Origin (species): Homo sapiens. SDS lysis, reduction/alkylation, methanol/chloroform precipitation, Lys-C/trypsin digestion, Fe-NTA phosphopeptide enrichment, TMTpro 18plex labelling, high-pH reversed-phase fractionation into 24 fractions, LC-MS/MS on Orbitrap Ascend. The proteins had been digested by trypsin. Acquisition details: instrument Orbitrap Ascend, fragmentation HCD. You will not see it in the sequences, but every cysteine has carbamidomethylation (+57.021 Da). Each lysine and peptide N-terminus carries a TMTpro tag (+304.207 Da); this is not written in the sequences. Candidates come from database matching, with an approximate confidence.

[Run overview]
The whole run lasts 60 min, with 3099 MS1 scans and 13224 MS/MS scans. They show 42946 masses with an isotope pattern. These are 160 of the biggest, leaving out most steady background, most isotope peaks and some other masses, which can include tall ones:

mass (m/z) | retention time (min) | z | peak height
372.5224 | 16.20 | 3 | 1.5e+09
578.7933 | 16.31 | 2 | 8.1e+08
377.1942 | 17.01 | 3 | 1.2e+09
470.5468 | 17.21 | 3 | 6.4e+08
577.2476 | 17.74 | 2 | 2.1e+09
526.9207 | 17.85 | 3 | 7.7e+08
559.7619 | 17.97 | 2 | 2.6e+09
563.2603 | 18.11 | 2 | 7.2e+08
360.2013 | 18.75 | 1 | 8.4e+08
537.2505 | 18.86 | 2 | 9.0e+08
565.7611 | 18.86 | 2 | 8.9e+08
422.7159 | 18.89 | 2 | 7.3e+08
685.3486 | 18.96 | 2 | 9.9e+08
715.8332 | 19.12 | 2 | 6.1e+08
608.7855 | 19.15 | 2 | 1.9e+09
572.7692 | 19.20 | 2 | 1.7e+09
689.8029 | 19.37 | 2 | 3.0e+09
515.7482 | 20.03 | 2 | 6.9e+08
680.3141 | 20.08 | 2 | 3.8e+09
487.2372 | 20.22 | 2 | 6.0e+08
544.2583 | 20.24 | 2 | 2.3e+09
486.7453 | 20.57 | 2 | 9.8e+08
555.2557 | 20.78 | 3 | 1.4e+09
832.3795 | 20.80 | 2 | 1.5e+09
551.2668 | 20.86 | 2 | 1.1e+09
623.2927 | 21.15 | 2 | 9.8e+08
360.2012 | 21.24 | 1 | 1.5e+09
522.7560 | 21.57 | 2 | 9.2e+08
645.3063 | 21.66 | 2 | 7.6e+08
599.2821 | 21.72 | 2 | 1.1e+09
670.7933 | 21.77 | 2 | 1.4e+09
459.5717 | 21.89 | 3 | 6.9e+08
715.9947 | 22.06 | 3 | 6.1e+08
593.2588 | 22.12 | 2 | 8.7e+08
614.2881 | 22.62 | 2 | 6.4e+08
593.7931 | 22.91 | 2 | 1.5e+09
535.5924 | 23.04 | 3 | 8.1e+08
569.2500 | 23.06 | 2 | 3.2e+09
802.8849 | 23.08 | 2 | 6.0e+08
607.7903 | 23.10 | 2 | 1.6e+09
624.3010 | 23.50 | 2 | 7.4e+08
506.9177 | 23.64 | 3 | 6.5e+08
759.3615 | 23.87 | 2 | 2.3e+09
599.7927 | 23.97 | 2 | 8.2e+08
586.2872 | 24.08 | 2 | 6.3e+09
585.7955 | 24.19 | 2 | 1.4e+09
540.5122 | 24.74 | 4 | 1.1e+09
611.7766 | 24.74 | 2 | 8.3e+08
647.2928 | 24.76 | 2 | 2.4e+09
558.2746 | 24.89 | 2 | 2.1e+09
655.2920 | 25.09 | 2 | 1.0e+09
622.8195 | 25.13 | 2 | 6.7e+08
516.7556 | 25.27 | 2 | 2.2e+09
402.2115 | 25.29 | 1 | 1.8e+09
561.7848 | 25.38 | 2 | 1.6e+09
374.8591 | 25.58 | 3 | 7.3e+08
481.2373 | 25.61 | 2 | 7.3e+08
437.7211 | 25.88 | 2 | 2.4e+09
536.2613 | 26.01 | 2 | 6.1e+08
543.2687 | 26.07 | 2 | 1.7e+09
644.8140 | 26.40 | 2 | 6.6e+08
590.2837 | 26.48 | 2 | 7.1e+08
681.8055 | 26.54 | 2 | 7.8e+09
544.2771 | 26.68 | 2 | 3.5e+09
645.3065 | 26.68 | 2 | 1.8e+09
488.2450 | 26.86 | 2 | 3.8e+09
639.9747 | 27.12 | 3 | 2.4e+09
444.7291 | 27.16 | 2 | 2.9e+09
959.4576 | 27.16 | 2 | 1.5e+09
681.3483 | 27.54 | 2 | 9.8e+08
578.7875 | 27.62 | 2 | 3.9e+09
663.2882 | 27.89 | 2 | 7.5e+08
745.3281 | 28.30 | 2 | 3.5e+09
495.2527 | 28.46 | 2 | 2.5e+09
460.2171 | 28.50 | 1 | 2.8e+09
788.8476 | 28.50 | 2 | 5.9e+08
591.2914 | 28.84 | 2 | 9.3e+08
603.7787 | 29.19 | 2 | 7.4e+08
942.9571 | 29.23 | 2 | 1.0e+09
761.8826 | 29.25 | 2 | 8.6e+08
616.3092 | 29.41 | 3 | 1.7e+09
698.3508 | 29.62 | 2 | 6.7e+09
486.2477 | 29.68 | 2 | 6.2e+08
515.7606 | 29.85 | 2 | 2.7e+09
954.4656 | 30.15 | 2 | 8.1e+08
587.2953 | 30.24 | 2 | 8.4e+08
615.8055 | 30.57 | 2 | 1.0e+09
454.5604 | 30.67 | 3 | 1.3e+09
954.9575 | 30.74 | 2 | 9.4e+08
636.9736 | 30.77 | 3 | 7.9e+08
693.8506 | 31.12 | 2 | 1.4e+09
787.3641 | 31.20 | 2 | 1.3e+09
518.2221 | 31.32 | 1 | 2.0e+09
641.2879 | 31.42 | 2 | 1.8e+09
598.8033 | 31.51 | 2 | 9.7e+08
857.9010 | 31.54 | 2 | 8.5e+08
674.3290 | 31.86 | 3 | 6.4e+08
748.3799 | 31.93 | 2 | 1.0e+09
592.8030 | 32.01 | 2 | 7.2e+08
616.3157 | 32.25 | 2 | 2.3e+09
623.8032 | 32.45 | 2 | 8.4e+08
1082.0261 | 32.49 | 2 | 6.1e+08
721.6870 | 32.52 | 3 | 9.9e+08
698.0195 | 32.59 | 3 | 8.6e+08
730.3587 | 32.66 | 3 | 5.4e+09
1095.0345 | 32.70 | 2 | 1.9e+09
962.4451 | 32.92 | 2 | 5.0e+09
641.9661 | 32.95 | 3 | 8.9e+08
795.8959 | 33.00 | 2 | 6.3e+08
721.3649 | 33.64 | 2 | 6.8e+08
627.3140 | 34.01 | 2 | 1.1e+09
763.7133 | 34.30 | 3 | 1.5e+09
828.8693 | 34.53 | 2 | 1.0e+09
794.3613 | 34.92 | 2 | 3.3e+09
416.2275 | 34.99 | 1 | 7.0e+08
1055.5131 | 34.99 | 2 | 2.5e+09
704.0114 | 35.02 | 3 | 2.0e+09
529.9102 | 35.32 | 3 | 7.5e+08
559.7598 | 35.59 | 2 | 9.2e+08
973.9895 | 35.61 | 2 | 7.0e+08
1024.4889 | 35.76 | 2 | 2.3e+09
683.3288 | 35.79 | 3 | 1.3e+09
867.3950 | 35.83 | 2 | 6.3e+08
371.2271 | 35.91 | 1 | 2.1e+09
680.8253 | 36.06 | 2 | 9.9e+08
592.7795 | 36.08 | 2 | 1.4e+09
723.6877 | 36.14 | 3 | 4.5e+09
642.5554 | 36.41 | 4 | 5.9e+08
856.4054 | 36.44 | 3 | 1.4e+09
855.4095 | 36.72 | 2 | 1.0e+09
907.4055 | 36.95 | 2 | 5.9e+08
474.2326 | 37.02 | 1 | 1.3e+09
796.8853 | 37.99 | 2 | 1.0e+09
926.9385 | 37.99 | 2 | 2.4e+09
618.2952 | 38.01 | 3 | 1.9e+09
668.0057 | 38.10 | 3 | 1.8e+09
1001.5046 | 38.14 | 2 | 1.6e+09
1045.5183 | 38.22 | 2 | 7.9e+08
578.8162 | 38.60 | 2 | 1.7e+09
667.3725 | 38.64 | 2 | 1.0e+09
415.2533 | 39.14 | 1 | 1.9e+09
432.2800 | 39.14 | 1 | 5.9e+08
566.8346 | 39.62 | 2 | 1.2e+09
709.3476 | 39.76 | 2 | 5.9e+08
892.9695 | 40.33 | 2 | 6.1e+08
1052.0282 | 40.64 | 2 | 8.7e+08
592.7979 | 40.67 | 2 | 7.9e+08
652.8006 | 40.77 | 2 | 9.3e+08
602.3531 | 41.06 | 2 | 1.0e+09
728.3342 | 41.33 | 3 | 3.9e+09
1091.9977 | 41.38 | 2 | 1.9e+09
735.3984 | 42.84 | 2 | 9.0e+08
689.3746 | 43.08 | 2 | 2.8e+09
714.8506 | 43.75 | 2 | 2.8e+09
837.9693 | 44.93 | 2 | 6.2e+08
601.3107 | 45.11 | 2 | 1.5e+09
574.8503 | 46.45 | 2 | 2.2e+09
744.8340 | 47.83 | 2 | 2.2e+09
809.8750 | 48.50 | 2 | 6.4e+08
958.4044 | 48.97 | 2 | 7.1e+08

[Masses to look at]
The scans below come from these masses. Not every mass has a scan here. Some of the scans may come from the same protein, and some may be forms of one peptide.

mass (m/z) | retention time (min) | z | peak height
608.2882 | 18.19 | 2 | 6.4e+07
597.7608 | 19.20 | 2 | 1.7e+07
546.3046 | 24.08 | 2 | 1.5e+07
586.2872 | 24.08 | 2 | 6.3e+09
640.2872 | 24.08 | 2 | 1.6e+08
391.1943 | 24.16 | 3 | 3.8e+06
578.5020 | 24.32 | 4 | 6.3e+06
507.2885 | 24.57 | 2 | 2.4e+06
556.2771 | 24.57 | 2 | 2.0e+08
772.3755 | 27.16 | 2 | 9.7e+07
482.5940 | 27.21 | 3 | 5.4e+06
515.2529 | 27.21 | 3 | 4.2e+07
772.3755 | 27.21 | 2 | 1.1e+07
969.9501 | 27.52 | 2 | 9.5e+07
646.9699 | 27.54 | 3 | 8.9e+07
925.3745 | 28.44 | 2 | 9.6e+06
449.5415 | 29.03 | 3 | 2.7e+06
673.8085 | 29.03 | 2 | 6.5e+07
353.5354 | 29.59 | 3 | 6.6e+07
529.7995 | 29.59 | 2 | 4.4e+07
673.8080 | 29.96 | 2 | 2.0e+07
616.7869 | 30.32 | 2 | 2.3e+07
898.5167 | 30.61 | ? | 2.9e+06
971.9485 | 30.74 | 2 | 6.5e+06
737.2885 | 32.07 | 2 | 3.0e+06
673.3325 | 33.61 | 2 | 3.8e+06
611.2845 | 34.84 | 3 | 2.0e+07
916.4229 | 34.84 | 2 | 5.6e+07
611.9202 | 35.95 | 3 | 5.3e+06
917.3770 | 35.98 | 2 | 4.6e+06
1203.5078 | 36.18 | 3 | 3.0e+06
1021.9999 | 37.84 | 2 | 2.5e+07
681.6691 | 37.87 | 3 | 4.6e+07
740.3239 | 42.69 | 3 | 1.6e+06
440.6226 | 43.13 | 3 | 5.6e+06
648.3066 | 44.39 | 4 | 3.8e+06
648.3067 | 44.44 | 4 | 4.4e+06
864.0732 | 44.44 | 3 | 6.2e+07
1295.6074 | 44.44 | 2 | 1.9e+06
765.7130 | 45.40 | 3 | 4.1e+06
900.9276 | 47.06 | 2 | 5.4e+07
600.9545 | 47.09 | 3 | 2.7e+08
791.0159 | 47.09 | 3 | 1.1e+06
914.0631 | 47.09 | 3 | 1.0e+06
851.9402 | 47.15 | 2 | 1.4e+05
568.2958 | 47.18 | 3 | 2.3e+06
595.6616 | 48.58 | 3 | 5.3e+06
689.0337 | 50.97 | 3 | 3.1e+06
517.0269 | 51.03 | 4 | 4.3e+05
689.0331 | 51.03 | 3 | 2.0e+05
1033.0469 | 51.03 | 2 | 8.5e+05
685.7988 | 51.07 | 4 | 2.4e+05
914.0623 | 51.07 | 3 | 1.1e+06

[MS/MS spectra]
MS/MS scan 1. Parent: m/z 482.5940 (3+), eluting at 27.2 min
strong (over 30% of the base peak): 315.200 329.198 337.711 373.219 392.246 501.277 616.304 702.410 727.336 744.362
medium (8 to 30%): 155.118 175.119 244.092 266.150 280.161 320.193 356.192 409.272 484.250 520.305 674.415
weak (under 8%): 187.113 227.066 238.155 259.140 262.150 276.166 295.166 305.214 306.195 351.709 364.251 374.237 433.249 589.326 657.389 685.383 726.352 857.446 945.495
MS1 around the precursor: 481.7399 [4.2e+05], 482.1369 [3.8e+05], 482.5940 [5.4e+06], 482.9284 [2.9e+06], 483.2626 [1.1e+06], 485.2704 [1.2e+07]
Peak labels:
m/z 175.119: y1
m/z 276.166: y2
m/z 373.219: y3
m/z 187.113: y3++
m/z 501.277: y4
m/z 616.304: y5
m/z 744.362: y6
m/z 857.446: y7
m/z 392.246: b1
m/z 520.305: b2
m/z 589.326: b3
m/z 702.410: b4
m/z 945.495: b6
m/z 259.140: y2-NH3
m/z 356.192: y3-NH3
m/z 484.250: y4-NH3
m/z 726.352: y6-H2O
m/z 727.336: y6-NH3
m/z 685.383: b4-NH3
m/z 364.251: a1
m/z 674.415: a4
m/z 244.092: int. QD
m/z 305.214: tag ion
Ranked matches:
#1 SQS(-18.01)LQDQPTR, probability 90%

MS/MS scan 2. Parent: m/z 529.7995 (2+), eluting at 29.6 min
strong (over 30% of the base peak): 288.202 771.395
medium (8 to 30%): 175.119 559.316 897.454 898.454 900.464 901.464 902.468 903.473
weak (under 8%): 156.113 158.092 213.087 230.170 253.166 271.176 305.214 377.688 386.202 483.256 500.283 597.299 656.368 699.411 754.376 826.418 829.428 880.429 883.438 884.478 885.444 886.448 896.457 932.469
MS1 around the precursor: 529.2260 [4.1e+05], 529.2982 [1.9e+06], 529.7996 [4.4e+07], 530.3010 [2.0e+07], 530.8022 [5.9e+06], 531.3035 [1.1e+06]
Peak labels:
m/z 175.119: y1
m/z 288.202: y2
m/z 500.283: y4
m/z 559.316: b3
m/z 656.368: b4
m/z 771.395: b5
m/z 884.478: b6
m/z 158.092: y1-NH3
m/z 271.176: y2-NH3
m/z 386.202: y3-NH3
m/z 483.256: y4-NH3
m/z 597.299: y5-NH3
m/z 213.087: int. PD
m/z 305.214: tag ion
Ranked matches:
#1 AS(-18.01)NPDLR, probability 90%

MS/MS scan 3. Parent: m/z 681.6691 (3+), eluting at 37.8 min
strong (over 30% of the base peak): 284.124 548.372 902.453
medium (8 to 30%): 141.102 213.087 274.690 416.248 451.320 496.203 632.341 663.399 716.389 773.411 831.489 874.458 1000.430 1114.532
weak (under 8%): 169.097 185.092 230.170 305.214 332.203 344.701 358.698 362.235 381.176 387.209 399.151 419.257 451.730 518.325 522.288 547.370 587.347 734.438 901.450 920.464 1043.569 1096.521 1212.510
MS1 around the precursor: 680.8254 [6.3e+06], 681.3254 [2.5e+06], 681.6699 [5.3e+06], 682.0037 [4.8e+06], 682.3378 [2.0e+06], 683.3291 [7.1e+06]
Peak labels:
m/z 451.320: y1
m/z 548.372: y2
m/z 274.690: y2++
m/z 663.399: y3
m/z 332.203: y3++
m/z 734.438: y4
m/z 831.489: y5
m/z 416.248: y5++
m/z 1043.569: y7
m/z 522.288: y7++
m/z 362.235: b1
m/z 419.257: b2
m/z 518.325: b3
m/z 1000.430: b7
m/z 1212.510: b9
m/z 587.347: b4-H3PO4
m/z 716.389: b5-H3PO4
m/z 773.411: b6-H3PO4
m/z 902.453: b7-H3PO4
m/z 1114.532: b9-H3PO4
m/z 141.102: int. PA-CO
m/z 169.097: int. PA
m/z 185.092: int. PD-CO
m/z 213.087: int. PD
m/z 284.124: int. GEP
m/z 381.176: int. PDPA
m/z 399.151: int. GEPD
m/z 496.203: int. PDPAD
m/z 305.214: tag ion
Ranked matches:
#1 GGVS(+79.97)EGEPDPADPK, probability 99%

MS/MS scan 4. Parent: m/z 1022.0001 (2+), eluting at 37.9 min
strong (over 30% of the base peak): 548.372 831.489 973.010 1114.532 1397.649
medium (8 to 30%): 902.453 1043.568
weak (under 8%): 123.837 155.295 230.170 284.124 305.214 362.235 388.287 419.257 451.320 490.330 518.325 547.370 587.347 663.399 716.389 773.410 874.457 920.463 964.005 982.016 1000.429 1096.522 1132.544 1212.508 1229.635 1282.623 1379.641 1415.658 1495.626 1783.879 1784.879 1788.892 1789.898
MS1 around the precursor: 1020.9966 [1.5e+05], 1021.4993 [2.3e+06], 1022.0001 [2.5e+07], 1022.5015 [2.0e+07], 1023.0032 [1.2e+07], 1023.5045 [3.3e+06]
Same neutral mass as scan 3, at another charge and at about the same time. The peaks in common include that scan's b3, b7, b9, y1, y2, y3, y5 and y7.
Peak labels:
m/z 451.320: y1
m/z 548.372: y2
m/z 663.399: y3
m/z 831.489: y5
m/z 1043.568: y7
m/z 1229.635: y9
m/z 362.235: b1
m/z 419.257: b2
m/z 518.325: b3
m/z 1000.429: b7
m/z 1212.508: b9
m/z 1495.626: b12
m/z 587.347: b4-H3PO4
m/z 716.389: b5-H3PO4
m/z 773.410: b6-H3PO4
m/z 902.453: b7-H3PO4
m/z 1114.532: b9-H3PO4
m/z 1282.623: b11-H3PO4
m/z 1397.649: b12-H3PO4
m/z 490.330: a3
m/z 973.010: prec-H3PO4++
m/z 284.124: int. GEP
m/z 305.214: tag ion
Ranked matches:
#1 GGVS(+79.97)EGEPDPADPK, probability 99%

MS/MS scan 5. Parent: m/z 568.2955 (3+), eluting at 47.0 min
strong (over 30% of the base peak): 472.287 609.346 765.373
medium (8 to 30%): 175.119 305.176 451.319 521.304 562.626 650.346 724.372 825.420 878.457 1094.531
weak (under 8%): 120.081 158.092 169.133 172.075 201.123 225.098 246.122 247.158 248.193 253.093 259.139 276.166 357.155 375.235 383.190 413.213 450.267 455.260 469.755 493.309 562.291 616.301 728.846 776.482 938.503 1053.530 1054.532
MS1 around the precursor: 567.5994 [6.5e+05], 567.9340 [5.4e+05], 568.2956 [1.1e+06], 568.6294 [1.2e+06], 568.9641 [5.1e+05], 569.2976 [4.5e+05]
Peak labels:
m/z 175.119: y1
m/z 276.166: y2
m/z 375.235: y3
m/z 472.287: y4
m/z 609.346: y5
m/z 305.176: y5++
m/z 724.372: y6
m/z 825.420: y7
m/z 413.213: y7++
m/z 938.503: y8
m/z 469.755: y8++
m/z 1053.530: y9
m/z 521.304: b2
m/z 650.346: b3
m/z 765.373: b4
m/z 878.457: b5
m/z 1094.531: b7
m/z 616.301: b8++
m/z 158.092: y1-NH3
m/z 259.139: y2-NH3
m/z 455.260: y4-NH3
m/z 493.309: a2
m/z 562.291: prec-H2O+++
m/z 201.123: int. VT
m/z 225.098: int. DH-CO
m/z 253.093: int. DH
m/z 120.081: F immonium
m/z 562.626: prec-H2O+++ isotope
m/z 1054.532: y9 isotope
Ranked matches:
#1 S(-18.01)FEDLTDHPVTR, probability 85%

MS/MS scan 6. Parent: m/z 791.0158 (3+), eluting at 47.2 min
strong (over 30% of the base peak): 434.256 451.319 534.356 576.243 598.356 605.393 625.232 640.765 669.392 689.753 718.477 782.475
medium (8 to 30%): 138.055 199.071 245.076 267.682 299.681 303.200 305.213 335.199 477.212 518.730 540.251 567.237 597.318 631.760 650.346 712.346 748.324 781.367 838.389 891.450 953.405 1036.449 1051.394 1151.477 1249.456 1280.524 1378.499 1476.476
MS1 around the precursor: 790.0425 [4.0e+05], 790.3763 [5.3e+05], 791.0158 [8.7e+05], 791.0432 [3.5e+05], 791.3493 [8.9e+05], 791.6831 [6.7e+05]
Peak labels:
m/z 451.319: y1
m/z 598.356: y2
m/z 299.681: y2++
m/z 669.392: y3
m/z 335.199: y3++
m/z 782.475: y4
m/z 434.256: b1
m/z 597.318: b2
m/z 712.346: b3
m/z 1051.394: b6
m/z 1476.476: b9
m/z 534.356: y2-CH4SO
m/z 267.682: y2-CH4SO++
m/z 605.393: y3-CH4SO
m/z 303.200: y3-CH4SO++
m/z 718.477: y4-CH4SO
m/z 781.367: b4-H3PO4
m/z 838.389: b5-H3PO4
m/z 1249.456: b8-H3PO4
m/z 1378.499: b9-H3PO4
m/z 245.076: int. DE
m/z 305.213: tag ion
Ranked matches:
#1 EYDS(+79.97)GDT(+79.97)DEIIAM(+15.99)K, probability 99%

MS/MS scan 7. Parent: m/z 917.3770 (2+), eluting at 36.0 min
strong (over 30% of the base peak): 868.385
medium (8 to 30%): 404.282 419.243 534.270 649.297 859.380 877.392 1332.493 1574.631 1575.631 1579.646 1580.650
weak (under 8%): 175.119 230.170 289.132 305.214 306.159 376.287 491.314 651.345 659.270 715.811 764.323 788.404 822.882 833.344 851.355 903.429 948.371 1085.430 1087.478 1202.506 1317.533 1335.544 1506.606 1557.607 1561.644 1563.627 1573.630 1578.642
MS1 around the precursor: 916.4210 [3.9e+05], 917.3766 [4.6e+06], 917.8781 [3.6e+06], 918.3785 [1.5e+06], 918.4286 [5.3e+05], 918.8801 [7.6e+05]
Peak labels:
m/z 175.119: y1
m/z 306.159: y2
m/z 419.243: y3
m/z 534.270: y4
m/z 649.297: y5
m/z 764.323: y6
m/z 404.282: b1
m/z 491.314: b2
m/z 651.345: b3
m/z 788.404: b4
m/z 903.429: b5
m/z 289.132: y2-NH3
m/z 833.344: y7-H3PO4
m/z 948.371: y8-H3PO4
m/z 1085.430: y9-H3PO4
m/z 1332.493: y11-H3PO4
m/z 1087.478: b7-H3PO4
m/z 1202.506: b8-H3PO4
m/z 1317.533: b9-H3PO4
m/z 659.270: b9-H3PO4++
m/z 715.811: b10-H3PO4++
m/z 1561.644: b11-H3PO4
m/z 376.287: a1
m/z 868.385: prec-H3PO4++
m/z 305.214: tag ion
Ranked matches:
#1 VSCHDS(+79.97)DDDIMR, probability 99%

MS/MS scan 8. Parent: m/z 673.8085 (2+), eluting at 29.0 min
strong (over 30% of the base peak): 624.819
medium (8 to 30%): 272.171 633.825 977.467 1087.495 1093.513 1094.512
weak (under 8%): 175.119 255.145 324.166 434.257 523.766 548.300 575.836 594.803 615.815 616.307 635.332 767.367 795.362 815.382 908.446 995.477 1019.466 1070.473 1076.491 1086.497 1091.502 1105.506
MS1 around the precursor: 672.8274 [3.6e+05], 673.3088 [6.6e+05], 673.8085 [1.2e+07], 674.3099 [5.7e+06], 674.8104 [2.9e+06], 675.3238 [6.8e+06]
Peak labels:
m/z 175.119: y1
m/z 272.171: y2
m/z 434.257: b1
m/z 548.300: b2
m/z 635.332: b3
m/z 795.362: b4
m/z 908.446: b5
m/z 255.145: y2-NH3
m/z 815.382: y7-H3PO4
m/z 977.467: b6-H3PO4
m/z 767.367: a4
m/z 624.819: prec-H3PO4++
Ranked matches:
#1 ENSCLS(+79.97)PR, probability 99%

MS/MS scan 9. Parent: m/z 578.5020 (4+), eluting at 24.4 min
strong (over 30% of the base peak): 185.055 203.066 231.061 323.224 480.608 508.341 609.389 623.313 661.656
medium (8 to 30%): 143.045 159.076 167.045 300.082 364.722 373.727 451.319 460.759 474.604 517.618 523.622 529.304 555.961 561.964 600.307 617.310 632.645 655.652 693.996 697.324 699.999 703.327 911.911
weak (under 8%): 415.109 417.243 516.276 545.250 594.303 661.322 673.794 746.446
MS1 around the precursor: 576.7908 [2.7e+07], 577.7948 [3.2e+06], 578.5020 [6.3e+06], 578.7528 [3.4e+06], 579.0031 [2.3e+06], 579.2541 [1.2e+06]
Peak labels:
m/z 451.319: y1
m/z 508.341: y2
m/z 609.389: y3
m/z 746.446: y4
m/z 373.727: y4++
m/z 417.243: y5++
m/z 460.759: y6++
m/z 364.722: y4-H2O++
m/z 516.276: y7-NH3++
Ranked matches:
#1 DDDS(+79.97)DDESQSSHTGK, probability 60%
#2 DDDSDDES(+79.97)QSSHTGK, probability 30%
The doubt is over which residue is modified.

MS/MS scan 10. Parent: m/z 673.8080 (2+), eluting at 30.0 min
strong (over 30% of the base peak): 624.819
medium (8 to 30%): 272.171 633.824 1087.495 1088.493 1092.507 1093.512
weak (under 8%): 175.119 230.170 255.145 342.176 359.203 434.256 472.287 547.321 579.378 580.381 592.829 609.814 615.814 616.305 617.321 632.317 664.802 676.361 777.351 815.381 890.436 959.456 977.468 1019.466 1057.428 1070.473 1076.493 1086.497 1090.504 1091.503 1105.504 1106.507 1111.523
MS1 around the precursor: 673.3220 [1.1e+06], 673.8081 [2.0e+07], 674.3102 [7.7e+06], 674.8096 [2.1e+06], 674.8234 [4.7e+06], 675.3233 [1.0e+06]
Same precursor as scan 8. A modification may sit on another residue here, which would move the fragments between the two sites. Recurring here: scan 8's b1, y1 and y2.
Peak labels:
m/z 175.119: y1
m/z 272.171: y2
m/z 359.203: y3
m/z 472.287: y4
m/z 632.317: y5
m/z 434.256: b1
m/z 255.145: y2-NH3
m/z 342.176: y3-NH3
m/z 815.381: y7-H3PO4
m/z 617.321: b3-H3PO4
m/z 777.351: b4-H3PO4
m/z 890.436: b5-H3PO4
m/z 977.468: b6-H3PO4
m/z 1057.428: b6-H2O
m/z 624.819: prec-H3PO4++
m/z 664.802: prec-H2O++
Ranked matches:
#1 ENS(+79.97)CLSPR, probability 99%

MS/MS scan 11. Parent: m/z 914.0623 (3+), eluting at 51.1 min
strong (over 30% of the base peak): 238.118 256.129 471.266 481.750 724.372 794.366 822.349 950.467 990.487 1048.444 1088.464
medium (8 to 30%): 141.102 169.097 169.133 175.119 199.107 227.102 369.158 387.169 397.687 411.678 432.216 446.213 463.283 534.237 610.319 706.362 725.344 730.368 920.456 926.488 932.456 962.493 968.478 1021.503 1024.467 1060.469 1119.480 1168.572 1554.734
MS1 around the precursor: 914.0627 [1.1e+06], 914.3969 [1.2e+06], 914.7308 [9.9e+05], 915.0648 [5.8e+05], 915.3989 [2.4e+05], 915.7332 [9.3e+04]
Peak labels:
m/z 175.119: y1
m/z 471.266: y5
m/z 822.349: y8
m/z 411.678: y8++
m/z 1048.444: y10
m/z 1119.480: y11
m/z 463.283: b2
m/z 610.319: b3
m/z 725.344: b4
m/z 1088.464: b7
m/z 724.372: y8-H3PO4
m/z 950.467: y10-H3PO4
m/z 1021.503: y11-H3PO4
m/z 1168.572: y12-H3PO4
m/z 1554.734: y16-H3PO4
m/z 794.366: b5-H3PO4
m/z 990.487: b7-H3PO4
m/z 1024.467: b7-CH4SO
m/z 1060.469: a7
m/z 141.102: int. PA-CO
m/z 169.097: int. PA
m/z 199.107: int. PE-CO
m/z 227.102: int. PE
m/z 238.118: int. PAS-H2O
m/z 256.129: int. PAS
m/z 387.169: int. PASM
m/z 534.237: int. PASMF
Ranked matches:
#1 SAM(+15.99)DS(+79.97)PVPASMFAPEPSS(+79.97)PGAAR, probability 85%
#2 SAM(+15.99)DS(+79.97)PVPASMFAPEPS(+79.97)SPGAAR, probability 10%
The doubt is over which residue is modified.

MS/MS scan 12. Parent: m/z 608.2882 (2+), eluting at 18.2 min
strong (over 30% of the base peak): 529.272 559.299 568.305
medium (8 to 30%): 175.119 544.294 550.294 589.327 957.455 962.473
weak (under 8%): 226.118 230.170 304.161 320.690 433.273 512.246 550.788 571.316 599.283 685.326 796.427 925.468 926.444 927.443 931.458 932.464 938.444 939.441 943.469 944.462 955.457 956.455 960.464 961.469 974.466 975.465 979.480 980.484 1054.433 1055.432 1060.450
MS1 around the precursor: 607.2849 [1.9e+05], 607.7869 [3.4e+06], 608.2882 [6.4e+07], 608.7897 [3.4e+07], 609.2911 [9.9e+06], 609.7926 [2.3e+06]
Peak labels:
m/z 175.119: y1
m/z 304.161: y2
m/z 529.272: y4
m/z 433.273: b1
m/z 512.246: y4-NH3
m/z 685.326: y6-H3PO4
m/z 589.327: b3-H3PO4
m/z 943.469: b6-H3PO4
m/z 559.299: prec-H3PO4++
m/z 599.283: prec-H2O++
m/z 226.118: int. PQ
Ranked matches:
#1 QSS(+79.97)PQER, probability 75%
#2 QS(+79.97)SPQER, probability 25%
The doubt is over which residue is modified.

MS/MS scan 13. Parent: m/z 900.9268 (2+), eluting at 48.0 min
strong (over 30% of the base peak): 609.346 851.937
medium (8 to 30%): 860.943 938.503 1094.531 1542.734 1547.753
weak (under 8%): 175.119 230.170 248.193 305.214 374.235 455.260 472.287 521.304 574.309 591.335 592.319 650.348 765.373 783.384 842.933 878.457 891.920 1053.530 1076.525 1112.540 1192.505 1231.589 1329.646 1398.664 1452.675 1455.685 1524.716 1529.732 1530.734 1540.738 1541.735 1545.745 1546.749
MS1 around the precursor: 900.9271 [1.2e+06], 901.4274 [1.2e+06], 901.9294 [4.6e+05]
Relative to scan 5, the neutral mass is about 97.97 Da heavier. Recurring here: scan 5's y1, y4, y5, y8 and y9. Shifted by that mass: that scan's b7 to 1192.505.
Peak labels:
m/z 175.119: y1
m/z 472.287: y4
m/z 609.346: y5
m/z 938.503: y8
m/z 1053.530: y9
m/z 1329.646: y11
m/z 1192.505: b7
m/z 455.260: y4-NH3
m/z 591.335: y5-H2O
m/z 592.319: y5-NH3
m/z 521.304: b2-H3PO4
m/z 650.348: b3-H3PO4
m/z 765.373: b4-H3PO4
m/z 878.457: b5-H3PO4
m/z 1094.531: b7-H3PO4
m/z 1231.589: b8-H3PO4
m/z 851.937: prec-H3PO4++
m/z 891.920: prec-H2O++
m/z 305.214: tag ion
Ranked matches:
#1 S(+79.97)FEDLTDHPVTR, probability 99%

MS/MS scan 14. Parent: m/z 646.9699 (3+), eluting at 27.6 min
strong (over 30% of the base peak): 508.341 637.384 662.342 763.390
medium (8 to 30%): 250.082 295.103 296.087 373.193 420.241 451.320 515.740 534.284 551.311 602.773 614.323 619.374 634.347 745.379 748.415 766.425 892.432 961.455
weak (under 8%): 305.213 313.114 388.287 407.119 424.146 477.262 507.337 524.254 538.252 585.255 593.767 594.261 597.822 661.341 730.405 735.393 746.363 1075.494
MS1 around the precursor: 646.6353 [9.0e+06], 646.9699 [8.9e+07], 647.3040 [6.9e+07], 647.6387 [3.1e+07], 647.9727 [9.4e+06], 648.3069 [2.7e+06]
Peak labels:
m/z 451.320: y1
m/z 508.341: y2
m/z 637.384: y3
m/z 766.425: y4
m/z 420.241: b1
m/z 477.262: b2
m/z 534.284: b3
m/z 662.342: b4
m/z 763.390: b5
m/z 892.432: b6
m/z 619.374: y3-H2O
m/z 748.415: y4-H2O
m/z 745.379: b5-H2O
m/z 746.363: b5-NH3
m/z 961.455: b7-H3PO4
m/z 1075.494: b8-H3PO4
m/z 634.347: a4
m/z 735.393: a5
m/z 305.213: tag ion
Ranked matches:
#1 DGGQTES(+79.97)NEEGK, probability 99%

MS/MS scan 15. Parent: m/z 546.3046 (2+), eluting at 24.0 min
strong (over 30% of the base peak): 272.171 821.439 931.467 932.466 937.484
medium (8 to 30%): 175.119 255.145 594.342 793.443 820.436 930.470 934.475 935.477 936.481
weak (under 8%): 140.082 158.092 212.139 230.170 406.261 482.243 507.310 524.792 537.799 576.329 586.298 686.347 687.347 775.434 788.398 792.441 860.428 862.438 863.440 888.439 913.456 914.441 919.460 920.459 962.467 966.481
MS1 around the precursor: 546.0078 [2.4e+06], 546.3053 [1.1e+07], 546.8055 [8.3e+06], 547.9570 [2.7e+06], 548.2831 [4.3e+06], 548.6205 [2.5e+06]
Peak labels:
m/z 175.119: y1
m/z 272.171: y2
m/z 686.347: y6
m/z 406.261: b1
m/z 507.310: b2
m/z 594.342: b3
m/z 820.436: b5
m/z 158.092: y1-NH3
m/z 255.145: y2-NH3
m/z 576.329: b3-H2O
m/z 792.441: a5
Ranked matches:
#1 TTSPEPR, probability 99%

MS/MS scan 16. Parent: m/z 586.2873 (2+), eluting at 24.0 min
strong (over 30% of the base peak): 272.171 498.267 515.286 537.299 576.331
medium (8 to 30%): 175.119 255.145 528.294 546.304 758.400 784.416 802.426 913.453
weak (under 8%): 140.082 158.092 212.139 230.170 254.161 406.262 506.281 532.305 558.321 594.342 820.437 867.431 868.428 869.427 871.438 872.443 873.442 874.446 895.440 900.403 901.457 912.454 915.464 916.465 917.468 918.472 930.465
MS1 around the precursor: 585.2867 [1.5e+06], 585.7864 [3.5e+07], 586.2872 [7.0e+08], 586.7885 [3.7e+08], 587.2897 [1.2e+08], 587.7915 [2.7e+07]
Relative to scan 15, this peptide measures about 79.97 Da heavier. Shared peaks include scan 15's b1, y1 and y2. Shifted by that mass: that scan's b5 to 900.403.
Peak labels:
m/z 175.119: y1
m/z 272.171: y2
m/z 498.267: y4
m/z 406.262: b1
m/z 900.403: b5
m/z 158.092: y1-NH3
m/z 254.161: y2-H2O
m/z 255.145: y2-NH3
m/z 576.331: b3-H3PO4
m/z 802.426: b5-H3PO4
m/z 537.299: prec-H3PO4++
Ranked matches:
#1 TTS(+79.97)PEPR, probability 70%
#2 TT(+79.97)SPEPR, probability 25%
The doubt is over which residue is modified.

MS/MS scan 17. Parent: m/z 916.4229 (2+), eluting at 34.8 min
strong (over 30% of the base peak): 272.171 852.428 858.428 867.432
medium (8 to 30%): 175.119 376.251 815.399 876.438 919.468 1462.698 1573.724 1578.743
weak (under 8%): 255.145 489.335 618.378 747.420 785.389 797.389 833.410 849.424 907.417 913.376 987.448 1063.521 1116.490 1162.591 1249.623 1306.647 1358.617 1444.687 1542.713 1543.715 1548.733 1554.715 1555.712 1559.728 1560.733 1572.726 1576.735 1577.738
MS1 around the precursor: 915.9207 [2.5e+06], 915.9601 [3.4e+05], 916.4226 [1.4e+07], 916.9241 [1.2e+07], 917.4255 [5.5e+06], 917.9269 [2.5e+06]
Peak labels:
m/z 175.119: y1
m/z 272.171: y2
m/z 913.376: y9
m/z 376.251: b1
m/z 489.335: b2
m/z 618.378: b3
m/z 747.420: b4
m/z 919.468: b6
m/z 1063.521: b8
m/z 1162.591: b9
m/z 1249.623: b10
m/z 1306.647: b11
m/z 255.145: y2-NH3
m/z 815.399: y9-H3PO4
m/z 987.448: y11-H3PO4
m/z 1116.490: y12-H3PO4
m/z 1358.617: y14-H3PO4
m/z 1462.698: b13-H3PO4
m/z 867.432: prec-H3PO4++
m/z 907.417: prec-H2O++
Ranked matches:
#1 ALEEGDGSVSGSS(+79.97)PR, probability 95%

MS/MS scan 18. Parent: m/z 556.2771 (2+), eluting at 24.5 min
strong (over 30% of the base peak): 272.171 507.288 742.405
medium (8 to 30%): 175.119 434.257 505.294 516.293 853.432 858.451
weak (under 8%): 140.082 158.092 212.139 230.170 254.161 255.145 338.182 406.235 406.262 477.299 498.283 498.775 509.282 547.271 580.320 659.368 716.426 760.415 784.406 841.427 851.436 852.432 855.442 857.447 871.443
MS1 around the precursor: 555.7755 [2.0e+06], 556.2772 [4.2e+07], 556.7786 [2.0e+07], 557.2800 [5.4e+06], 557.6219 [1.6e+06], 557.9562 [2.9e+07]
Peak labels:
m/z 175.119: y1
m/z 272.171: y2
m/z 434.257: b1
m/z 505.294: b2
m/z 659.368: b4
m/z 158.092: y1-NH3
m/z 254.161: y2-H2O
m/z 255.145: y2-NH3
m/z 509.282: y5-H3PO4
m/z 580.320: y6-H3PO4
m/z 742.405: b5-H3PO4
m/z 406.262: a1
m/z 477.299: a2
m/z 507.288: prec-H3PO4++
m/z 547.271: prec-H2O++
Ranked matches:
#1 EAPGT(+79.97)PR, probability 99%

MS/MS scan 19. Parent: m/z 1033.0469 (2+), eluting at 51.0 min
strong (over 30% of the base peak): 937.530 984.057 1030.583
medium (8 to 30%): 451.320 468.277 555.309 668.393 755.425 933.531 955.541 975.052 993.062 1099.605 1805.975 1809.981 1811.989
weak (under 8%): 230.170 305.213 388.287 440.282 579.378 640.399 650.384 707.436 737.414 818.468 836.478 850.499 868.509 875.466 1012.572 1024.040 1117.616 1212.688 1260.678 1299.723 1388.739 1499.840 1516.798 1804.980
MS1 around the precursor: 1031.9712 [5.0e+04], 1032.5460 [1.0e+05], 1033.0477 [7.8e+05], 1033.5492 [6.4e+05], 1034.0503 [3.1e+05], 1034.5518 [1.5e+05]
Peak labels:
m/z 451.320: y1
m/z 579.378: y2
m/z 707.436: y3
m/z 836.478: y4
m/z 933.531: y5
m/z 1030.583: y6
m/z 468.277: b1
m/z 555.309: b2
m/z 668.393: b3
m/z 755.425: b4
m/z 868.509: b5
m/z 818.468: y4-H2O
m/z 1012.572: y6-H2O
m/z 1099.605: y7-H3PO4
m/z 1212.688: y8-H3PO4
m/z 1299.723: y9-H3PO4
m/z 1499.840: y11-H3PO4
m/z 650.384: b3-H2O
m/z 737.414: b4-H2O
m/z 850.499: b5-H2O
m/z 937.530: b6-H3PO4
m/z 1260.678: b9-H3PO4
m/z 1388.739: b10-H3PO4
m/z 1516.798: b11-H3PO4
m/z 440.282: a1
m/z 640.399: a3
m/z 984.057: prec-H3PO4++
m/z 1024.040: prec-H2O++
m/z 305.213: tag ion
Ranked matches:
#1 YSISLS(+79.97)PPEQQK, probability 99%

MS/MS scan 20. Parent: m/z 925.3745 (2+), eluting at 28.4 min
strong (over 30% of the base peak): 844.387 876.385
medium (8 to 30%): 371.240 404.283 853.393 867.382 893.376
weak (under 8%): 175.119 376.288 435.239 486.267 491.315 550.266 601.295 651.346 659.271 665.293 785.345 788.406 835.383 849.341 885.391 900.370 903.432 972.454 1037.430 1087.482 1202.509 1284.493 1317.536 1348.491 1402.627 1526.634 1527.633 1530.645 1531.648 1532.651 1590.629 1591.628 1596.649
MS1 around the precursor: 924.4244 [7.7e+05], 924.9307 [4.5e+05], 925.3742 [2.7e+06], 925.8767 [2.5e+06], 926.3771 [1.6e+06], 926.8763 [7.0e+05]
Relative to scan 7, this peptide measures about 16.00 Da heavier. Shared peaks include scan 7's b1, b2, b3, b4, b5 and y1. Moved by the same mass: scan 7's y3 to 435.239, y4 to 550.266, y5 to 665.293.
Peak labels:
m/z 175.119: y1
m/z 435.239: y3
m/z 550.266: y4
m/z 665.293: y5
m/z 404.283: b1
m/z 491.315: b2
m/z 651.346: b3
m/z 788.406: b4
m/z 903.432: b5
m/z 371.240: y3-CH4SO
m/z 486.267: y4-CH4SO
m/z 601.295: y5-CH4SO
m/z 849.341: y7-H3PO4
m/z 1348.491: y11-H3PO4
m/z 972.454: b6-H3PO4
m/z 1087.482: b7-H3PO4
m/z 1202.509: b8-H3PO4
m/z 1317.536: b9-H3PO4
m/z 659.271: b9-H3PO4++
m/z 376.288: a1
m/z 876.385: prec-H3PO4++
m/z 893.376: prec-CH4SO++
Ranked matches:
#1 VSCHDS(+79.97)DDDIM(+15.99)R, probability 99%

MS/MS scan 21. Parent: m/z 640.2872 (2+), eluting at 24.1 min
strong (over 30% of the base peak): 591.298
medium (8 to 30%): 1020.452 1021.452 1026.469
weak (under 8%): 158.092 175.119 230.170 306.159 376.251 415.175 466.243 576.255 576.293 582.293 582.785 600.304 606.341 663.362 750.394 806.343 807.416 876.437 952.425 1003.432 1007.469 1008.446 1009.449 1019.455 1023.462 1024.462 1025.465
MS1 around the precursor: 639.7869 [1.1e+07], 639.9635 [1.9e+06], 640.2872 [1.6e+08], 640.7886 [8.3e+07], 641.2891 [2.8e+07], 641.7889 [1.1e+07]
Peak labels:
m/z 175.119: y1
m/z 306.159: y2
m/z 376.251: b1
m/z 606.341: b3
m/z 663.362: b4
m/z 750.394: b5
m/z 807.416: b6
m/z 158.092: y1-NH3
m/z 576.255: y6-H3PO4
m/z 806.343: y8-H3PO4
m/z 876.437: b7-H3PO4
m/z 1007.469: b8-H3PO4
m/z 591.298: prec-H3PO4++
Ranked matches:
#1 ATEGSGS(+79.97)MR, probability 99%

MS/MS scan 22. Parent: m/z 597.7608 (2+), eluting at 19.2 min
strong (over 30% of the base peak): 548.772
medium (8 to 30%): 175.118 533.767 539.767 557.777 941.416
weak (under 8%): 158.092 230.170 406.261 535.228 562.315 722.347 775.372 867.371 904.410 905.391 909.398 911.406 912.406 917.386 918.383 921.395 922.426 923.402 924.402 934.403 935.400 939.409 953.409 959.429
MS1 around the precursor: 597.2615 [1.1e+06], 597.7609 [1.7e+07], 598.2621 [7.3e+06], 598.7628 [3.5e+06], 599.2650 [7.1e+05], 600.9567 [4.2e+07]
Peak labels:
m/z 175.118: y1
m/z 535.228: y4
m/z 406.261: b1
m/z 158.092: y1-NH3
m/z 562.315: b3-H3PO4
m/z 722.347: b4-H3PO4
m/z 922.426: b6-H3PO4
m/z 548.772: prec-H3PO4++
Ranked matches:
#1 TSS(+79.97)CAER, probability 50%
#2 TS(+79.97)SCAER, probability 45%
The doubt is over which residue is modified.

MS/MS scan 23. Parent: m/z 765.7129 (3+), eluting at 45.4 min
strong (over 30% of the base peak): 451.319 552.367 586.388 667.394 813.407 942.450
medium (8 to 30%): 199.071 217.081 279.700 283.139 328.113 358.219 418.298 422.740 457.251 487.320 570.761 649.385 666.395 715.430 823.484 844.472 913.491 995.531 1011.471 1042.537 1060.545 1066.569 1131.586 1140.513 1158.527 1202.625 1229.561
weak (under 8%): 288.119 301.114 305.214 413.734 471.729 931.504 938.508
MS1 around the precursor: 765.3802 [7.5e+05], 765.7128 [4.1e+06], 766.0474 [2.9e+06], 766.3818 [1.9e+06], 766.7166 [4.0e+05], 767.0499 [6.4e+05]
Peak labels:
m/z 451.319: y1
m/z 552.367: y2
m/z 667.394: y3
m/z 823.484: y5
m/z 938.508: y6
m/z 995.531: y7
m/z 1066.569: y8
m/z 418.298: b1
m/z 813.407: b4
m/z 942.450: b5
m/z 1158.527: b7
m/z 1229.561: b8
m/z 649.385: y3-H2O
m/z 487.320: b2-H3PO4
m/z 586.388: b3-H3PO4
m/z 715.430: b4-H3PO4
m/z 844.472: b5-H3PO4
m/z 931.504: b6-H3PO4
m/z 1011.471: b6-H2O
m/z 1060.545: b7-H3PO4
m/z 1140.513: b7-H2O
m/z 1131.586: b8-H3PO4
m/z 1202.625: b9-H3PO4
m/z 199.071: int. ES-H2O
m/z 217.081: int. ES
m/z 288.119: int. SEA
m/z 301.114: int. AGDG
m/z 305.214: tag ion
Ranked matches:
#1 LS(+79.97)VEESEAAGDGVDTK, probability 99%

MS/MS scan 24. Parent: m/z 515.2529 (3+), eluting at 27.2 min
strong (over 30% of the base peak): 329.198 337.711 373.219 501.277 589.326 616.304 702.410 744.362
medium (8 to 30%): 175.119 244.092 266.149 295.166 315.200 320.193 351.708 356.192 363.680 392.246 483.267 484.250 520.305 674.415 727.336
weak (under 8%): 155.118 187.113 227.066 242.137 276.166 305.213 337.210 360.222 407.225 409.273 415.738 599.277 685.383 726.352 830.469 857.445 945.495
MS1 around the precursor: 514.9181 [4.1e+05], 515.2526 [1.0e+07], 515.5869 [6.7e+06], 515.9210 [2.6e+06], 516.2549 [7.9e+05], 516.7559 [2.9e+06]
Relative to scan 1, this peptide measures about 97.98 Da heavier. Recurring here: that scan's y1, y2, y3, y3++, y4, y5, y6 and y7.
Peak labels:
m/z 175.119: y1
m/z 276.166: y2
m/z 373.219: y3
m/z 187.113: y3++
m/z 501.277: y4
m/z 616.304: y5
m/z 744.362: y6
m/z 857.445: y7
m/z 392.246: b1
m/z 520.305: b2
m/z 356.192: y3-NH3
m/z 483.267: y4-H2O
m/z 484.250: y4-NH3
m/z 242.137: y4-H2O++
m/z 599.277: y5-NH3
m/z 726.352: y6-H2O
m/z 727.336: y6-NH3
m/z 363.680: y6-H2O++
m/z 589.326: b3-H3PO4
m/z 702.410: b4-H3PO4
m/z 830.469: b5-H3PO4
m/z 945.495: b6-H3PO4
m/z 244.092: int. QD
m/z 305.213: tag ion
Ranked matches:
#1 SQS(+79.97)LQDQPTR, probability 99%

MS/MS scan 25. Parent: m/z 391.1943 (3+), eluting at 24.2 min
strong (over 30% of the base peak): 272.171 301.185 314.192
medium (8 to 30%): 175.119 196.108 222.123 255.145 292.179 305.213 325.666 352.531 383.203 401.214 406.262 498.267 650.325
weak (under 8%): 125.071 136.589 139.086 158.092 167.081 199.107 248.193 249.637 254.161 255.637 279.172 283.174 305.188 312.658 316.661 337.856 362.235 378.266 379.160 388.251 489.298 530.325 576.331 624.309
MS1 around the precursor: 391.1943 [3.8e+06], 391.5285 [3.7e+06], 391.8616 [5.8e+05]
Against scan 15, this peptide measures about 79.97 Da heavier. Shared peaks include that scan's b1, y1 and y2.
Peak labels:
m/z 175.119: y1
m/z 272.171: y2
m/z 136.589: y2++
m/z 401.214: y3
m/z 498.267: y4
m/z 249.637: y4++
m/z 406.262: b1
m/z 158.092: y1-NH3
m/z 254.161: y2-H2O
m/z 255.145: y2-NH3
m/z 383.203: y3-H2O
m/z 489.298: b2-H2O
m/z 576.331: b3-H3PO4
m/z 378.266: a1
m/z 305.213: tag ion
Ranked matches:
#1 TTS(+79.97)PEPR, probability 60%
#2 TT(+79.97)SPEPR, probability 35%
The doubt is over which residue is modified.

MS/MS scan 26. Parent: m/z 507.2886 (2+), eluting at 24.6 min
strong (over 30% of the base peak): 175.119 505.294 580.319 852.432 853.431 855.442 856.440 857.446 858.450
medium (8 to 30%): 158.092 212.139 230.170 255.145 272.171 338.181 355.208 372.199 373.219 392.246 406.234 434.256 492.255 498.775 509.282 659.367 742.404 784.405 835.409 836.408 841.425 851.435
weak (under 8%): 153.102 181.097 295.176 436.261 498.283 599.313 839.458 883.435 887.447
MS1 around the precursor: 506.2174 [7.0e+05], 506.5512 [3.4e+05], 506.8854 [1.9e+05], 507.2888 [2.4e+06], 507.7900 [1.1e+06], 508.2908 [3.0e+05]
Against scan 18, the neutral mass is about 97.98 Da lighter. The peaks in common include that scan's b1, b2, b4, y1 and y2.
Peak labels:
m/z 175.119: y1
m/z 272.171: y2
m/z 355.208: y3
m/z 509.282: y5
m/z 255.145: y5++
m/z 580.319: y6
m/z 434.256: b1
m/z 505.294: b2
m/z 659.367: b4
m/z 742.404: b5
m/z 839.458: b6
m/z 158.092: y1-NH3
m/z 338.181: y3-NH3
m/z 492.255: y5-NH3
m/z 498.283: prec-H2O++
m/z 498.775: prec-NH3++
Ranked matches:
#1 EAPGT(-18.01)PR, probability 90%

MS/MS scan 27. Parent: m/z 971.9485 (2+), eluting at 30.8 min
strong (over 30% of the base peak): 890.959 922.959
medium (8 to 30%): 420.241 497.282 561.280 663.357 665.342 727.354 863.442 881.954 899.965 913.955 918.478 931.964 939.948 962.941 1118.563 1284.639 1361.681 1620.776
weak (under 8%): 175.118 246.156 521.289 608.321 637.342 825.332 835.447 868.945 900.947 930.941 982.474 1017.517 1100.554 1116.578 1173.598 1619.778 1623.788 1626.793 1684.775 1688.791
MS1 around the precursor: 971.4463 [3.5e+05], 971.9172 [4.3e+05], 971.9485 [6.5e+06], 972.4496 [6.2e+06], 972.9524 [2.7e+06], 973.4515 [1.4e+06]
Peak labels:
m/z 175.118: y1
m/z 246.156: y2
m/z 561.280: y5
m/z 825.332: y7
m/z 420.241: b1
m/z 521.289: b2
m/z 608.321: b3
m/z 665.342: b4
m/z 863.442: b6
m/z 1017.517: b8
m/z 1118.563: b9
m/z 497.282: y5-CH4SO
m/z 727.354: y7-H3PO4
m/z 982.474: y10-H3PO4
m/z 1100.554: b9-H2O
m/z 1284.639: b11-H3PO4
m/z 637.342: a4
m/z 835.447: a6
m/z 922.959: prec-H3PO4++
m/z 939.948: prec-CH4SO++
m/z 962.941: prec-H2O++
Ranked matches:
#1 DTSGPTPGTPS(+79.97)PAM(+15.99)AR, probability 99%

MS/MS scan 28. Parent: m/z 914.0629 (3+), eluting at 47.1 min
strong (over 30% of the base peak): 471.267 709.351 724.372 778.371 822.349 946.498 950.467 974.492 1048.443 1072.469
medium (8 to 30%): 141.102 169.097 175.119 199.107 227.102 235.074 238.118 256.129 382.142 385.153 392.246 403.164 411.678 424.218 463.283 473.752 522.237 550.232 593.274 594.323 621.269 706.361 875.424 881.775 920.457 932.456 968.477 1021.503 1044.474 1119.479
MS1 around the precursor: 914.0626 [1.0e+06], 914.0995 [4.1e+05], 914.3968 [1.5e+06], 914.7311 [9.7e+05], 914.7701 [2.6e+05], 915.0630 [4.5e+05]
Same precursor as scan 11, but 4 min earlier. A modification may sit on another residue here, which would move the fragments between the two sites. Shared peaks include that scan's b2, y1, y5, y8, y8++, y10 and y11.
Peak labels:
m/z 175.119: y1
m/z 471.267: y5
m/z 822.349: y8
m/z 411.678: y8++
m/z 1048.443: y10
m/z 1119.479: y11
m/z 392.246: b1
m/z 463.283: b2
m/z 594.323: b3
m/z 709.351: b4
m/z 1072.469: b7
m/z 724.372: y8-H3PO4
m/z 403.164: y8-NH3++
m/z 950.467: y10-H3PO4
m/z 1021.503: y11-H3PO4
m/z 778.371: b5-H3PO4
m/z 875.424: b6-H3PO4
m/z 974.492: b7-H3PO4
m/z 1044.474: a7
m/z 141.102: int. PA-CO
m/z 169.097: int. PA
m/z 199.107: int. PE-CO
m/z 227.102: int. PE
m/z 235.074: int. SM(+15.99)
m/z 238.118: int. PAS-H2O
m/z 256.129: int. PAS
m/z 382.142: int. SM(+15.99)F
m/z 550.232: int. PASM(+15.99)F
m/z 621.269: int. PASM(+15.99)FA
Ranked matches:
#1 SAMDS(+79.97)PVPASM(+15.99)FAPEPSS(+79.97)PGAAR, probability 85%
#2 SAMDS(+79.97)PVPASM(+15.99)FAPEPS(+79.97)SPGAAR, probability 10%
The doubt is over which residue is modified.

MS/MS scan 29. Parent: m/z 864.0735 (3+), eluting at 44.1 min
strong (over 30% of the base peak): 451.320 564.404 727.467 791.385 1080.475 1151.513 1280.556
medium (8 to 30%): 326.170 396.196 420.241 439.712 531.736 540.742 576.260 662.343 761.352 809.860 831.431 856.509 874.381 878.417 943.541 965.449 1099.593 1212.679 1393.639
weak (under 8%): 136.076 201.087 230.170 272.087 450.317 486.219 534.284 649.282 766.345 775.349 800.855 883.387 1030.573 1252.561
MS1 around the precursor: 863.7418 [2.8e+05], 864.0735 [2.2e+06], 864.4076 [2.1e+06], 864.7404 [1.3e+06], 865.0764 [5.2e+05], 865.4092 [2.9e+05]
Peak labels:
m/z 451.320: y1
m/z 564.404: y2
m/z 727.467: y3
m/z 856.509: y4
m/z 943.541: y5
m/z 1030.573: y6
m/z 420.241: b1
m/z 534.284: b2
m/z 662.343: b3
m/z 791.385: b4
m/z 878.417: b5
m/z 965.449: b6
m/z 1080.475: b7
m/z 1151.513: b8
m/z 1280.556: b9
m/z 1393.639: b10
m/z 1099.593: y7-H3PO4
m/z 1212.679: y8-H3PO4
m/z 1252.561: a9
m/z 201.087: int. AE
m/z 136.076: Y immonium
Ranked matches:
#1 DNQESSDAELS(+79.97)SSEYIK, probability 90%
#2 DNQESSDAELSS(+79.97)SEYIK, probability 10%
The doubt is over which residue is modified.

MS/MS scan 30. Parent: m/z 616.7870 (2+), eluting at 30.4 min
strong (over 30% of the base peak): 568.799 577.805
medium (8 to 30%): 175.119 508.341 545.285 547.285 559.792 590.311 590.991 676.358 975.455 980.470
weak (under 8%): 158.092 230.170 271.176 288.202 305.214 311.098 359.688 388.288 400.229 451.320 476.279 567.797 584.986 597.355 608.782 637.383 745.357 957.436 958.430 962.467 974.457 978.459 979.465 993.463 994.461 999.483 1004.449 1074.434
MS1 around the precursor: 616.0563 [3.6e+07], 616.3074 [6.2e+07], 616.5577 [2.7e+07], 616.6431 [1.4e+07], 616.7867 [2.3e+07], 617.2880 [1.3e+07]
Peak labels:
m/z 175.119: y1
m/z 288.202: y2
m/z 545.285: y4
m/z 158.092: y1-NH3
m/z 271.176: y2-NH3
m/z 590.311: b3-H3PO4
m/z 567.797: prec-H3PO4++
m/z 305.214: tag ion
Ranked matches:
#1 SES(+79.97)PCLR, probability 85%
#2 S(+79.97)ESPCLR, probability 15%
The doubt is over which residue is modified.

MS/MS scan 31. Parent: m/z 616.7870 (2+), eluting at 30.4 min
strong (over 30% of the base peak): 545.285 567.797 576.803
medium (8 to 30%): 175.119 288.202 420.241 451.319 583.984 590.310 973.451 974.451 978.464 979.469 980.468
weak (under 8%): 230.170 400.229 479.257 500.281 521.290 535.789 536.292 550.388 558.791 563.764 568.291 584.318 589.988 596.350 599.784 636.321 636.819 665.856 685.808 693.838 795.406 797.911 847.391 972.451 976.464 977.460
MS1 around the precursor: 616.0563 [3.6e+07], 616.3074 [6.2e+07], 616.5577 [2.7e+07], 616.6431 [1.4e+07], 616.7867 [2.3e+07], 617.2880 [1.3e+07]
The same precursor as scan 30 and at about the same time. Recurring here: that scan's y1, y2 and y4.
Peak labels:
m/z 175.119: y1
m/z 288.202: y2
m/z 545.285: y4
m/z 521.290: b2
m/z 590.310: b3-H3PO4
m/z 847.391: b5-H3PO4
m/z 567.797: prec-H3PO4++
Ranked matches:
#1 SES(+79.97)PCLR, probability 95%

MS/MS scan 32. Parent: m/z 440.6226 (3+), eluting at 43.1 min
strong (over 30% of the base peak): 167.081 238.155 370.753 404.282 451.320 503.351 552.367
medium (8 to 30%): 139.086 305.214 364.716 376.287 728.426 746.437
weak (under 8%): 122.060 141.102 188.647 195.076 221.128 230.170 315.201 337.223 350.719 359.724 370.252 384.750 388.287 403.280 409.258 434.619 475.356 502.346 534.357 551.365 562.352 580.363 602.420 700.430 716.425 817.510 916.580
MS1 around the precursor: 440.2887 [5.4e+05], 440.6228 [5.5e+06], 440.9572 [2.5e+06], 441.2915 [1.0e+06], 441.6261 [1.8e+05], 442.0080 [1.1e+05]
Peak labels: none made
Ranked matches: unassigned

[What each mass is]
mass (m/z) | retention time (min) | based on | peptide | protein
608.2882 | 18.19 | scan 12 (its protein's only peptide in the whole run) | QSS(+79.97)PQER (site uncertain) | CECR2 (rests on one peptide)
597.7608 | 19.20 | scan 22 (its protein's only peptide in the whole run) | TSS(+79.97)CAER (site uncertain) | FCHO1 (rests on one peptide)
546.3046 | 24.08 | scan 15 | TTSPEPR | CHAMP1
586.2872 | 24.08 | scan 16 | TTS(+79.97)PEPR (site uncertain) | CHAMP1
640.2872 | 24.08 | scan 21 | ATEGSGS(+79.97)MR | UFL1
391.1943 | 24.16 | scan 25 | TTS(+79.97)PEPR (site uncertain) | CHAMP1
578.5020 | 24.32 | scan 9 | DDDS(+79.97)DDESQSSHTGK (site uncertain) | UFL1
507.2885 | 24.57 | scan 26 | EAPGT(-18.01)PR | NHSL3
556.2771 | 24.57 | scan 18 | EAPGT(+79.97)PR | NHSL3
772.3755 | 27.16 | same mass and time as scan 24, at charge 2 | SQS(+79.97)LQDQPTR | a variant or close relative of TNIK
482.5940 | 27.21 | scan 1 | SQS(-18.01)LQDQPTR | a variant or close relative of TNIK
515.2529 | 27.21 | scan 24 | SQS(+79.97)LQDQPTR | a variant or close relative of TNIK
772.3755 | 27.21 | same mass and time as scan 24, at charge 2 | SQS(+79.97)LQDQPTR | a variant or close relative of TNIK
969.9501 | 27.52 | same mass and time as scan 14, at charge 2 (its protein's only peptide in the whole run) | DGGQTES(+79.97)NEEGK | UBAP2L (rests on one peptide)
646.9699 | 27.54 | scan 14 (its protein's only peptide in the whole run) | DGGQTES(+79.97)NEEGK | UBAP2L (rests on one peptide)
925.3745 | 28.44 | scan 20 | VSCHDS(+79.97)DDDIM(+15.99)R | NOL8
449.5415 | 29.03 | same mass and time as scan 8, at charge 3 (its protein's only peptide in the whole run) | ENSCLS(+79.97)PR | DOCK4 (rests on one peptide)
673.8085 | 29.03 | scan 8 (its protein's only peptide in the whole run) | ENSCLS(+79.97)PR | DOCK4 (rests on one peptide)
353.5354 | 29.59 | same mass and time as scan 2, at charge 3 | AS(-18.01)NPDLR | TNIK (or a close relative)
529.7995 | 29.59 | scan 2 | AS(-18.01)NPDLR | TNIK (or a close relative)
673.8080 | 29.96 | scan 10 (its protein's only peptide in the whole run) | ENS(+79.97)CLSPR | DOCK4 (rests on one peptide)
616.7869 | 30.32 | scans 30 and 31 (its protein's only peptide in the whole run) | SES(+79.97)PCLR | SATB2 (rests on one peptide)
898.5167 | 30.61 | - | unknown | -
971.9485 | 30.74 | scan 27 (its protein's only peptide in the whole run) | DTSGPTPGTPS(+79.97)PAM(+15.99)AR | PRR36 (rests on one peptide)
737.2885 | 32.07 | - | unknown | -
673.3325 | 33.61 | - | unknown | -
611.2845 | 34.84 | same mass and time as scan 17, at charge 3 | ALEEGDGSVSGSS(+79.97)PR | FNBP4
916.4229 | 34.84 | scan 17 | ALEEGDGSVSGSS(+79.97)PR | FNBP4
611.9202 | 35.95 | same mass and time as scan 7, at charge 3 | VSCHDS(+79.97)DDDIMR | NOL8
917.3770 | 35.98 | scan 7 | VSCHDS(+79.97)DDDIMR | NOL8
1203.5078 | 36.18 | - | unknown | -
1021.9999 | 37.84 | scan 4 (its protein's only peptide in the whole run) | GGVS(+79.97)EGEPDPADPK | RCOR2 (rests on one peptide)
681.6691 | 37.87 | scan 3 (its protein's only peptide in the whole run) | GGVS(+79.97)EGEPDPADPK | RCOR2 (rests on one peptide)
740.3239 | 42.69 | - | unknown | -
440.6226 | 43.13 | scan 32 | unknown | -
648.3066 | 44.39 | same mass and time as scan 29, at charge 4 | DNQESSDAELS(+79.97)SSEYIK (site uncertain) | CHAMP1
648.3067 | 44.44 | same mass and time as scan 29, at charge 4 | DNQESSDAELS(+79.97)SSEYIK (site uncertain) | CHAMP1
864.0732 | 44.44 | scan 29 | DNQESSDAELS(+79.97)SSEYIK (site uncertain) | CHAMP1
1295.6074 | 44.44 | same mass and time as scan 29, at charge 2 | DNQESSDAELS(+79.97)SSEYIK (site uncertain) | CHAMP1
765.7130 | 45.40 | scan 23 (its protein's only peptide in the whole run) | LS(+79.97)VEESEAAGDGVDTK | NASP (rests on one peptide)
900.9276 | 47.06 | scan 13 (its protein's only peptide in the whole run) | S(+79.97)FEDLTDHPVTR | ADAM17 (rests on one peptide)
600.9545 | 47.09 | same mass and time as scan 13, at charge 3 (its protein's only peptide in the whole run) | S(+79.97)FEDLTDHPVTR | ADAM17 (rests on one peptide)
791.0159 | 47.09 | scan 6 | EYDS(+79.97)GDT(+79.97)DEIIAM(+15.99)K | NOL8
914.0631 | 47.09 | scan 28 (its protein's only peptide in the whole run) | SAMDS(+79.97)PVPASM(+15.99)FAPEPSS(+79.97)PGAAR (site uncertain) | GTPBP1 (rests on one peptide)
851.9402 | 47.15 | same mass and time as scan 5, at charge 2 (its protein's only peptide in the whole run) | S(-18.01)FEDLTDHPVTR | ADAM17 (rests on one peptide)
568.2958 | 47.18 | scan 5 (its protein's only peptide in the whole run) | S(-18.01)FEDLTDHPVTR | ADAM17 (rests on one peptide)
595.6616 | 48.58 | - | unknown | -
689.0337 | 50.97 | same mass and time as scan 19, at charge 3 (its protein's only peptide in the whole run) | YSISLS(+79.97)PPEQQK | ACAP2 (rests on one peptide)
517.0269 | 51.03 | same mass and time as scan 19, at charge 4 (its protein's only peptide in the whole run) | YSISLS(+79.97)PPEQQK | ACAP2 (rests on one peptide)
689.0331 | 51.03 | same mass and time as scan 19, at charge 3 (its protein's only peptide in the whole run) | YSISLS(+79.97)PPEQQK | ACAP2 (rests on one peptide)
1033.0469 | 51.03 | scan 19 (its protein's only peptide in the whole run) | YSISLS(+79.97)PPEQQK | ACAP2 (rests on one peptide)
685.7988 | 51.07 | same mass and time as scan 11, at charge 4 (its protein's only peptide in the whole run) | SAM(+15.99)DS(+79.97)PVPASMFAPEPSS(+79.97)PGAAR (site uncertain) | GTPBP1 (rests on one peptide)
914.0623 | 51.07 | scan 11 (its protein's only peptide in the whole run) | SAM(+15.99)DS(+79.97)PVPASMFAPEPSS(+79.97)PGAAR (site uncertain) | GTPBP1 (rests on one peptide)

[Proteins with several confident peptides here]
- Scans 1, 2 and 24: 2 peptides of TRAF2 and NCK-interacting protein kinase (TNIK, Q9UKE5) or of its close relatives.
- Scans 6, 7 and 20: 2 peptides of Nucleolar protein 8 (NOL8, Q76FK4). These scans cover residues 360-371 and 375-388 of its 1167 residues.
- Scans 9 and 21: 2 peptides of E3 UFM1-protein ligase 1 (UFL1, O94874). These scans cover residues 425-433 and 455-469 of its 794 residues.
- Scans 15, 16, 25 and 29: 2 peptides of Chromosome alignment-maintaining phosphoprotein 1 (CHAMP1, Q96JM3). These scans cover residues 273-279 and 622-638 of its 812 residues.